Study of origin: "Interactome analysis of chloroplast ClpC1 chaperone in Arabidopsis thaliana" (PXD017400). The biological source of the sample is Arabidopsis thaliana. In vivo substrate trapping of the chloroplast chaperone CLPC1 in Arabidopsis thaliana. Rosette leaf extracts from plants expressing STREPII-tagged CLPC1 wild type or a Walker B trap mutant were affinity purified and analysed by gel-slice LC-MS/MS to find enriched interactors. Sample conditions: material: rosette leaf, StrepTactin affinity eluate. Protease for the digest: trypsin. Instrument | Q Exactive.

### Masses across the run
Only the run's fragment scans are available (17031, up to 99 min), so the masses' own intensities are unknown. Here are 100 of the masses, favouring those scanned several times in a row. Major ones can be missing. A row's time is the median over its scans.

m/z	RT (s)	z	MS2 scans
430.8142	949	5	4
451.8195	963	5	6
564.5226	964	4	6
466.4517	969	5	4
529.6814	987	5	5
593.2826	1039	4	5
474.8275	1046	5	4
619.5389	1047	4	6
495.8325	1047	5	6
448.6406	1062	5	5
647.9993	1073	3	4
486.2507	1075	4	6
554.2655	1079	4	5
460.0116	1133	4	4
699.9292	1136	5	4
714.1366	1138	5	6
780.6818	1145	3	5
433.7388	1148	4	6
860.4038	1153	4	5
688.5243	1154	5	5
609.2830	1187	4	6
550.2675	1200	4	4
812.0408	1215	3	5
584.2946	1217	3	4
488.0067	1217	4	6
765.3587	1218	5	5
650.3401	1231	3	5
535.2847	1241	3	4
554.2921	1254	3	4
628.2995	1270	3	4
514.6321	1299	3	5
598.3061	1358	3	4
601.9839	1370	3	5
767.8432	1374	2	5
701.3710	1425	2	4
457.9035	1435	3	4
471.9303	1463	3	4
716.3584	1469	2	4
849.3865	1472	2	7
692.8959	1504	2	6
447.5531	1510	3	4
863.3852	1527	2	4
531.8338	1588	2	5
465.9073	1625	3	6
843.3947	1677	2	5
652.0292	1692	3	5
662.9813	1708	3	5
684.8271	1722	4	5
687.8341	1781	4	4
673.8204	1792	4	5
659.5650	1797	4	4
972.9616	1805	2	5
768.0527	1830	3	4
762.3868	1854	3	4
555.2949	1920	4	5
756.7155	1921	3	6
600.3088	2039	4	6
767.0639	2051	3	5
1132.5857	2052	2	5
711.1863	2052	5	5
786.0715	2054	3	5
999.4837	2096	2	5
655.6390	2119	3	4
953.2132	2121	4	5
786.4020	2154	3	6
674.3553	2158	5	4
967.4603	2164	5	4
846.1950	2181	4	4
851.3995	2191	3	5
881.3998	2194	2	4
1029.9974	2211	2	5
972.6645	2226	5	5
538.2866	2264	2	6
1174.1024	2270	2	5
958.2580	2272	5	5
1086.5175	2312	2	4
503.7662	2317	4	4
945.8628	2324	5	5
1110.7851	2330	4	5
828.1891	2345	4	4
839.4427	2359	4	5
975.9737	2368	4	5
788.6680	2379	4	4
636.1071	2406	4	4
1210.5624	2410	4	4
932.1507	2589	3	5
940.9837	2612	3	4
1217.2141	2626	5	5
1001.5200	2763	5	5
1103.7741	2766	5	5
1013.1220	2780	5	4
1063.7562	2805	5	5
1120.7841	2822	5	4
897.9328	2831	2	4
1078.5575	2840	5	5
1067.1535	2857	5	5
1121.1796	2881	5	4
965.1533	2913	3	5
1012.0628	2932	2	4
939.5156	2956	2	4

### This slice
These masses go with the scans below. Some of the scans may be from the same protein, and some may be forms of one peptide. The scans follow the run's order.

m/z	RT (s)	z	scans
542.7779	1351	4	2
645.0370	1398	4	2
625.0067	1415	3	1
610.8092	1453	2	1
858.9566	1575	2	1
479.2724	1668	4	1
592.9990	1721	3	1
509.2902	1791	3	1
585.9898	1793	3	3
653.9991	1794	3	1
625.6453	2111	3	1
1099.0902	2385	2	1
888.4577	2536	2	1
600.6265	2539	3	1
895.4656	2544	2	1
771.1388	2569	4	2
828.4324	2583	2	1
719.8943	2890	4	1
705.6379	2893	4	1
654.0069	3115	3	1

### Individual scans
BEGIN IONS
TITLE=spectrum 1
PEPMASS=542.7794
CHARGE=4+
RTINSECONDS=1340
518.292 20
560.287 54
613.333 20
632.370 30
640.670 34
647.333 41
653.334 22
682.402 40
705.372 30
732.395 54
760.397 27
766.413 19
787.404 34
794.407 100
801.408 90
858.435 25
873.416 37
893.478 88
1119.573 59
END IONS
Candidate: TFSTIKEQNPEVFENKEK (confidence 90%)
Peaks accounted for: 518.292 y4, 560.287 y9++, 640.670 y16+++, 647.333 y5, 794.407 y6, 801.408 y13-NH3++, 893.478 y7, 1119.573 y9

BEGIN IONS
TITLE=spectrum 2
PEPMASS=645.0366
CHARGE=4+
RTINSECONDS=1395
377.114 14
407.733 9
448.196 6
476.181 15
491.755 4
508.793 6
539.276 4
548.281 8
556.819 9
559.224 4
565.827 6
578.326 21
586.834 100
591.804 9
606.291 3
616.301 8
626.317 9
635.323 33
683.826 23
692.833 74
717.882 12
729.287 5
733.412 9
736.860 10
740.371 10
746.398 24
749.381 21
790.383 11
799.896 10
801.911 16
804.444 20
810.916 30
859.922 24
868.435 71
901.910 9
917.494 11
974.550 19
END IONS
Candidate: no reliable match

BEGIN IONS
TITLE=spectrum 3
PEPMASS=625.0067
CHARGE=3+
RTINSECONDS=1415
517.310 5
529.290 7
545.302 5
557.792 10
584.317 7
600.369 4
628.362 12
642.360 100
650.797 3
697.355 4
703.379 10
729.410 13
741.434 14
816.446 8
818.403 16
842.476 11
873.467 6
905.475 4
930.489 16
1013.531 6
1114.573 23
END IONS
Candidate: RIVC(cam)VTSGGTTVPLEQR (confidence 99%)
Peaks accounted for: 529.290 b4, 545.302 y4, 557.792 b11-H2O++, 600.369 a5, 628.362 b5, 642.360 y5, 729.410 b6, 741.434 y6, 816.446 b7, 842.476 y7, 873.467 b8, 930.489 b9, 1013.531 b10-H2O, 1114.573 b11-H2O

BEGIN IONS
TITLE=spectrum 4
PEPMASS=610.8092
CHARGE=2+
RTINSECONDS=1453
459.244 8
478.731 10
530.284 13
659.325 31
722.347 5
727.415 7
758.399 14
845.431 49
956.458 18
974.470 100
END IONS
Candidate: FVESVEAHFR (confidence 99%)
Peaks accounted for: 459.244 y3, 478.731 y8-H2O++, 530.284 y4, 659.325 y5, 758.399 y6, 845.431 y7, 956.458 y8-H2O, 974.470 y8

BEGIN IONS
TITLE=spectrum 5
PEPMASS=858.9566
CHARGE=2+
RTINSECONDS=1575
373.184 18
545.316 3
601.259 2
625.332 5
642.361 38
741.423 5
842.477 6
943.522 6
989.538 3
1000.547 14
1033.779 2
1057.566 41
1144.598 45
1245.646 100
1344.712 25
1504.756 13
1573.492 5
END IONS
Compared with scan 3, this peptide measures about 156.10 Da lighter. Shared peaks include that scan's y5, y6 and y7.
Candidate: IVC(cam)VTSGGTTVPLEQR (confidence 99%)
Peaks accounted for: 625.332 y5-NH3, 642.361 y5, 741.423 y6, 842.477 y7, 943.522 y8, 1000.547 y9, 1057.566 y10, 1144.598 y11, 1245.646 y12, 1344.712 y13, 1504.756 y14

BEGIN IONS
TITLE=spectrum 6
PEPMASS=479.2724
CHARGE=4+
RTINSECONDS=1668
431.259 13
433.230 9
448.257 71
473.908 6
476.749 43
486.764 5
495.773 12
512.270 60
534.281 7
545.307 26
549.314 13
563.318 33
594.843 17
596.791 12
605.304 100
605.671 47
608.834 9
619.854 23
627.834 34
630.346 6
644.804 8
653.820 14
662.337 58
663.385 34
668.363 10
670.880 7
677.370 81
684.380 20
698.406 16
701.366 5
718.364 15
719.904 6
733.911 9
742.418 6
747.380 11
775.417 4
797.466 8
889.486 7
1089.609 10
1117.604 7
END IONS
Candidate: VEFRADKTGIVHIPFGK (confidence 90%)
Peaks accounted for: 448.257 y4, 605.671 y16+++, 608.834 b11++, 668.363 b12-H2O++, 677.370 b12++, 698.406 y6, 733.911 b13++, 797.466 y7, 1089.609 a10, 1117.604 b10

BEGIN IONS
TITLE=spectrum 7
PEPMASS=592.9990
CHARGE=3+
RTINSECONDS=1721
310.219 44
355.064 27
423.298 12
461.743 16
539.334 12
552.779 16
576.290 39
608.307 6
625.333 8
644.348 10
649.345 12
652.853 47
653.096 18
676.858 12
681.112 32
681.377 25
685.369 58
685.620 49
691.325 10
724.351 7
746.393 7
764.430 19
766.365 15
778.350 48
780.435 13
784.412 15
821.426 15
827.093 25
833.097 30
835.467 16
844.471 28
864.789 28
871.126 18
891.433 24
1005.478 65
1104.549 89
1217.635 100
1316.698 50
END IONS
Candidate: LHPLVIVNISDHYTR (confidence 99%)
Peaks accounted for: 423.298 int PLVI, 552.779 y9++, 576.290 y4, 778.350 y6, 891.433 y7, 1005.478 y8, 1104.549 y9, 1217.635 y10, 1316.698 y11

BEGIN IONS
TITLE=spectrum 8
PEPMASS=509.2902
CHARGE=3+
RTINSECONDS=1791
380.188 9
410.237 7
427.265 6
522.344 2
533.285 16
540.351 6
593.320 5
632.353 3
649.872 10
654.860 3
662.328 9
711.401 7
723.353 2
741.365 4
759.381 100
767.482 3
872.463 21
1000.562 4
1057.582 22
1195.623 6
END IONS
Candidate: NLLQGKIPEGFGPR (confidence 99%)
Peaks accounted for: 427.265 int LQGK, 533.285 y5, 593.320 y11++, 649.872 y12++, 662.328 y6, 741.365 y7-H2O, 759.381 y7, 767.482 b7, 872.463 y8, 1000.562 y9, 1057.582 y10

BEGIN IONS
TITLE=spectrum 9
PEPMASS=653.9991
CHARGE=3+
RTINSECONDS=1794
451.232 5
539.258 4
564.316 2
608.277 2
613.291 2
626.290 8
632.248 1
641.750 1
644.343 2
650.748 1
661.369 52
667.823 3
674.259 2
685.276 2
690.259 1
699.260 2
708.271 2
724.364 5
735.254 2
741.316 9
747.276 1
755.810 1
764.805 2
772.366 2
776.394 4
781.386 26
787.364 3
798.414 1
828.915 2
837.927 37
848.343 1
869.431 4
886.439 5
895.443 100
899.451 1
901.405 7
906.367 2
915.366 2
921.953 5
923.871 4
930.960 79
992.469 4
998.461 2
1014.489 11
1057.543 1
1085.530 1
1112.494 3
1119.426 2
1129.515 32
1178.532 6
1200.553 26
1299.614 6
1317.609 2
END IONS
Candidate: VADINLRGESEDPIFER (confidence 99%)
Peaks accounted for: 451.232 y3, 564.316 y4, 644.343 y5-NH3, 661.369 y5, 667.823 y11++, 724.364 y12++, 776.394 y6, 781.386 y13++, 828.915 b15++, 837.927 y14++, 886.439 y15-H2O++, 895.443 y15++, 921.953 y16-H2O++, 930.960 y16++, 992.469 y8, 1178.532 y10, 1299.614 b12, 1317.609 y11-NH3

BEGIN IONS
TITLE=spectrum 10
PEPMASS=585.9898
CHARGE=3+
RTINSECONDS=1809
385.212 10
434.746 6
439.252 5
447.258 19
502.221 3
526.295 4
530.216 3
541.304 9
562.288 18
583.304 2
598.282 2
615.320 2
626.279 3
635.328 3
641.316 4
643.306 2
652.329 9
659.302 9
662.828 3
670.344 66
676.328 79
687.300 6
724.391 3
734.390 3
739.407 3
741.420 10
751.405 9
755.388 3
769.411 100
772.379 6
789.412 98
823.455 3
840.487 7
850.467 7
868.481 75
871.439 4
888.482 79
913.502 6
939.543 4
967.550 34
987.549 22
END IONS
Candidate: KDSPLEVVVLNDSGGVK (confidence 99%)
Peaks accounted for: 385.212 b7++, 434.746 b8++, 447.258 y5, 541.304 b5, 562.288 y6, 652.329 b6-H2O, 659.302 y7-NH3, 670.344 b6, 676.328 y7, 741.420 a7, 751.405 b7-H2O, 769.411 b7, 772.379 y8-NH3, 789.412 y8, 840.487 a8, 850.467 b8-H2O, 868.481 b8, 888.482 y9, 967.550 b9, 987.549 y10

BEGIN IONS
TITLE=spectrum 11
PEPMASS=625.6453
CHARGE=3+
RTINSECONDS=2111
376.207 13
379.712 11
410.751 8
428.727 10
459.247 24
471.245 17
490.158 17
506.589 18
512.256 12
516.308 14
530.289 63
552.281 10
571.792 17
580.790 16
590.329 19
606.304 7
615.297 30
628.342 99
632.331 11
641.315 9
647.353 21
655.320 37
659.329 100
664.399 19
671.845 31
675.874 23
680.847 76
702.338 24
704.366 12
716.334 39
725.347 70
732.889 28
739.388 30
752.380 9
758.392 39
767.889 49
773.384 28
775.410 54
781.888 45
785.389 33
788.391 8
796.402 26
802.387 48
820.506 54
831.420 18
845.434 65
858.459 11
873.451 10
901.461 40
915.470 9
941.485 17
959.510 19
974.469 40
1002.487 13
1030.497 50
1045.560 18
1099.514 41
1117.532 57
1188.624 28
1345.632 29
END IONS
Relative to scan 4, this peptide measures about 654.31 Da heavier. Shared peaks include scan 4's y3, y4, y5, y6, y7 and y8.
Candidate: (pyro)-QTANTRFVESVEAHFR (confidence 99%)
Peaks accounted for: 459.247 y3, 530.289 y4, 641.315 y5-H2O, 655.320 b6, 659.329 y5, 739.388 y12++, 758.392 y6, 796.402 y13++, 802.387 b7, 845.434 y7, 873.451 y15-H2O++, 901.461 b8, 974.469 y8, 1030.497 b9, 1099.514 b10-H2O, 1117.532 b10, 1345.632 b12

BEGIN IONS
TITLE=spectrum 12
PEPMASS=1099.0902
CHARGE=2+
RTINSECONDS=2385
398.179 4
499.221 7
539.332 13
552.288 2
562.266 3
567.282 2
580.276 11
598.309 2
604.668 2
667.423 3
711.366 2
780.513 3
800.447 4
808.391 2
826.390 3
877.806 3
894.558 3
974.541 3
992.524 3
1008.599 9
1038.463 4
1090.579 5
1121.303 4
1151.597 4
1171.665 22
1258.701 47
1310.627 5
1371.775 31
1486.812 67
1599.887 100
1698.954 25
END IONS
Candidate: SYFTVLDLSYNNLKGPIPR (confidence 99%)
Peaks accounted for: 398.179 b3, 499.221 b4, 539.332 y5, 580.276 b5-H2O, 667.423 y6, 711.366 b6, 780.513 y7, 800.447 y14++, 808.391 b7-H2O, 826.390 b7, 894.558 y8, 1008.599 y9, 1090.579 precursor-NH3++, 1171.665 y10, 1258.701 y11, 1371.775 y12, 1486.812 y13, 1599.887 y14, 1698.954 y15

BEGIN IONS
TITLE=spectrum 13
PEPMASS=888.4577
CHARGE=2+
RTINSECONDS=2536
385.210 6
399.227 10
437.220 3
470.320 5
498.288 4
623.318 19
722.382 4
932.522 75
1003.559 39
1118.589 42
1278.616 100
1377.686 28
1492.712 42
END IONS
Candidate: GILDVC(cam)DAPLVSVDFR (confidence 99%)
Peaks accounted for: 399.227 b4, 437.220 y3, 498.288 b5, 623.318 y5, 722.382 y6, 932.522 y8, 1003.559 y9, 1118.589 y10, 1278.616 y11, 1377.686 y12, 1492.712 y13

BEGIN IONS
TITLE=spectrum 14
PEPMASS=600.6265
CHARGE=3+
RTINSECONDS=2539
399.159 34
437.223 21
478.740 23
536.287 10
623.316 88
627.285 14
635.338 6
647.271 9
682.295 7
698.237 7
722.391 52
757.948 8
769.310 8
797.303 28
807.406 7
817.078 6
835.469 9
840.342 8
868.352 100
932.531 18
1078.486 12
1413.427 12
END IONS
Candidate: GILDVC(cam)DAPLVSVDFR, carrying an aluminium ion in place of three protons (+23.958 Da) at an undetermined site (confidence 40%)
Peaks accounted for: 437.223 y3, 536.287 y4, 623.316 y5, 682.295 b6, 722.391 y6, 797.303 b7, 835.469 y7, 868.352 b8, 932.531 y8, 1078.486 b10

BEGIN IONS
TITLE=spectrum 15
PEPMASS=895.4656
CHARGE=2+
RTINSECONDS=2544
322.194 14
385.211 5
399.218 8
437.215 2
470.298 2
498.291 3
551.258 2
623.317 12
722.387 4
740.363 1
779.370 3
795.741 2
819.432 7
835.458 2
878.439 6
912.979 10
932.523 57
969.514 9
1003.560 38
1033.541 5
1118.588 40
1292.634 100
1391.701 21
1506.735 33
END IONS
Relative to scan 13, this peptide measures about 14.02 Da heavier. Shared peaks include that scan's b5, y3, y5, y6, y8, y9 and y10. Moved by the same mass: scan 13's y11 to 1292.634, y12 to 1391.701, y13 to 1506.735.
Candidate: GILDVC(pam)DAPLVSVDFR (confidence 90%)
Peaks accounted for: 437.215 y3, 470.298 a5, 498.291 b5, 623.317 y5, 722.387 y6, 932.523 y8, 1003.560 y9, 1118.588 y10, 1292.634 y11, 1391.701 y12, 1506.735 y13

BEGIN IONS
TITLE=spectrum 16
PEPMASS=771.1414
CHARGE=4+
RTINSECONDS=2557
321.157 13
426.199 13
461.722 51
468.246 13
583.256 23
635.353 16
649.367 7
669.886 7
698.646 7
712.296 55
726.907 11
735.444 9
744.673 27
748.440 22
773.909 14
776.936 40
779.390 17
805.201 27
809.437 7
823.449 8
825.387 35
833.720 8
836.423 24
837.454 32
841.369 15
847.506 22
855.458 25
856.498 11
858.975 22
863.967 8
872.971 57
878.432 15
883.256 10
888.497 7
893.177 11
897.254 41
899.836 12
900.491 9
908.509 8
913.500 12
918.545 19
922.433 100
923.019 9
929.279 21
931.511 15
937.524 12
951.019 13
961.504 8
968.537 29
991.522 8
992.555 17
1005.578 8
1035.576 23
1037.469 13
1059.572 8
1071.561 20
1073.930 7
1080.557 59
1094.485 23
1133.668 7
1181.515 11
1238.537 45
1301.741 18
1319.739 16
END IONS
Candidate: VVDLAHLVASKWPGAEAVGSGDPLEDFC(pam)K (confidence 75%)
Peaks accounted for: 321.157 y2, 426.199 int PGAEA, 461.722 y7++, 583.256 y4, 635.353 b6, 712.296 y5, 748.440 b7, 825.387 y6, 837.454 b16++, 847.506 b8, 863.967 b17-H2O++, 872.971 b17++, 913.500 b18-H2O++, 918.545 b9, 922.433 y7, 951.019 b19++, 1005.578 b10, 1037.469 y8, 1071.561 b22-H2O++, 1080.557 b22++, 1094.485 y9, 1133.668 b11, 1181.515 y10, 1238.537 y11, 1301.741 b12-H2O, 1319.739 b12

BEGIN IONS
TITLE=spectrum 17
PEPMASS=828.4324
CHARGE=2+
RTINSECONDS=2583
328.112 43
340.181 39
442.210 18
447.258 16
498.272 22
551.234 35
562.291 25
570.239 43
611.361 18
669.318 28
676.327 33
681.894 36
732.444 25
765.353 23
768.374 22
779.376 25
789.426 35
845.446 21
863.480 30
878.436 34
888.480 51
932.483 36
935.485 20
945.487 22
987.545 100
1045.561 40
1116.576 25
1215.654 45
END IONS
Compared with scan 10, this peptide measures about 100.10 Da lighter. Recurring here: scan 10's y5, y6, y7, y9 and y10. Moved by the same mass: that scan's b6 to 570.239 (b5 here), b7 to 669.318 (b6 here), b8 to 768.374 (b7 here).
Candidate: (fo)-DSPLEVVVLNDSGGVK (confidence 85%); alternatively DS(fo)PLEVVVLNDSGGVK (confidence 5%)
Peaks accounted for under the best match: 328.112 b3, 447.258 y5, 562.291 y6, 570.239 b5, 669.318 b6, 676.327 y7, 768.374 b7, 888.480 y9, 987.545 y10, 1215.654 y12

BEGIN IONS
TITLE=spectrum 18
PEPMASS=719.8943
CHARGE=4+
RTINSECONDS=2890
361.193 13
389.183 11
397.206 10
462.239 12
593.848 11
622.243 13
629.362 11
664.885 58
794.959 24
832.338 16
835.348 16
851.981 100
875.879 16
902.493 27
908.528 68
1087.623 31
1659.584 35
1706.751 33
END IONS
Candidate: VNFTEEDLLINFLAAVK(cam)SVETNKPK (confidence 35%)
Peaks accounted for: 361.193 b3, 462.239 b4, 593.848 y10++, 629.362 y11++, 664.885 y12++, 794.959 y14++, 835.348 b7, 851.981 y15++, 902.493 y8, 908.528 y16++, 1087.623 y9

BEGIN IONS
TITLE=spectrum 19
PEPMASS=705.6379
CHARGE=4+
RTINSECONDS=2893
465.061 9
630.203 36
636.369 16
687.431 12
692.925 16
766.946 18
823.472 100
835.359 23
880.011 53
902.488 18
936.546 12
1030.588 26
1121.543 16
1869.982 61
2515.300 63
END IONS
Candidate: VNFTEEDLLINFLAAVKSVETNKPK (confidence 90%)
Peaks accounted for: 636.369 y12++, 692.925 y13++, 823.472 y15++, 835.359 b7, 880.011 y16++, 902.488 y8, 936.546 y17++, 1030.588 y9

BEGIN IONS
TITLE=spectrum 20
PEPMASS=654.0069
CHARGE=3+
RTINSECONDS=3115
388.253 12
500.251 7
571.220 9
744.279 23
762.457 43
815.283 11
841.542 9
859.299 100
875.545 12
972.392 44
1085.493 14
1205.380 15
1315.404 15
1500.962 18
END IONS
Candidate: VNFTEEDLLINFLAAVK with an aluminium ion in place of three protons (+23.958 Da); the site is not settled (confidence 40%)
Peaks accounted for: 388.253 y4, 744.279 b6, 762.457 y7, 859.299 b7, 875.545 y8, 972.392 b8, 1085.493 b9

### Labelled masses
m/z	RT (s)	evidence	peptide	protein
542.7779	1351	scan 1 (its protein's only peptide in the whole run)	TFSTIKEQNPEVFENKEK	MRL7 (rests on one peptide)
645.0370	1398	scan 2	not assigned	-
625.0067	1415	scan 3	RIVC(cam)VTSGGTTVPLEQR	PPCS1 (or a close relative)
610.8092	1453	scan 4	FVESVEAHFR	RPL1
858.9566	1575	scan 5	IVC(cam)VTSGGTTVPLEQR	PPCS1 (or a close relative)
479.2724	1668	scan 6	VEFRADKTGIVHIPFGK	RPL1
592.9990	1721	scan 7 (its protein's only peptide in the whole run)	LHPLVIVNISDHYTR	CSN6A (rests on one peptide)
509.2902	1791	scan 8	NLLQGKIPEGFGPR	Leucine-rich repeat (LRR) family protein (Q9LT39)
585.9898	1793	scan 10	KDSPLEVVVLNDSGGVK	GAPB
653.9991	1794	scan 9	VADINLRGESEDPIFER	Leucine-rich repeat (LRR) family protein (Q9LT39)
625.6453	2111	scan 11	(pyro)-QTANTRFVESVEAHFR	RPL1
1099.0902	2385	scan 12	SYFTVLDLSYNNLKGPIPR	Leucine-rich repeat (LRR) family protein (Q9LT39)
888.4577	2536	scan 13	GILDVC(cam)DAPLVSVDFR	GAPB
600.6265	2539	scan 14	GILDVC(cam)DAPLVSVDFR + an aluminium ion in place of three protons (+23.958 Da) (site open) (only a guess)	GAPB, if the peptide is right
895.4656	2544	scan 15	GILDVC(pam)DAPLVSVDFR	GAPB
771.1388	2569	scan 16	VVDLAHLVASKWPGAEAVGSGDPLEDFC(pam)K (uncertain)	GAPB, if the peptide is right
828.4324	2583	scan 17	(fo)-DSPLEVVVLNDSGGVK (site uncertain)	GAPB
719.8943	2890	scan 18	VNFTEEDLLINFLAAVK(cam)SVETNKPK (only a guess)	RPL1, if the peptide is right
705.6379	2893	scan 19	VNFTEEDLLINFLAAVKSVETNKPK	RPL1
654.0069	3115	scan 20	VNFTEEDLLINFLAAVK + an aluminium ion in place of three protons (+23.958 Da) (site open) (only a guess)	RPL1, if the peptide is right

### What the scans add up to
- Scans 3 and 5: 2 peptides of Phosphopantothenate--cysteine ligase 1 (PPCS1, Q8GXR5). These scans cover residues 48-64 of its 317 residues. Each could also come from a close relative.
- Scans 4, 6, 11 and 19: 4 peptides of Large ribosomal subunit protein uL1c (RPL1, Q9LY66). These scans cover residues 140-155 and 269-310 of its 346 residues. Scans 18 and 20 may belong here too.
- Scans 8, 9 and 12: 3 peptides of Leucine-rich repeat (LRR) family protein (At3g20820, Q9LT39). These scans cover residues 67-83 and 280-312 of its 365 residues.
- Scans 10, 13, 15 and 17: 3 peptides of Glyceraldehyde-3-phosphate dehydrogenase GAPB, chloroplastic (GAPB, P25857). These scans cover residues 104-120 and 355-370 of its 447 residues. Scans 14 and 16 may belong here too.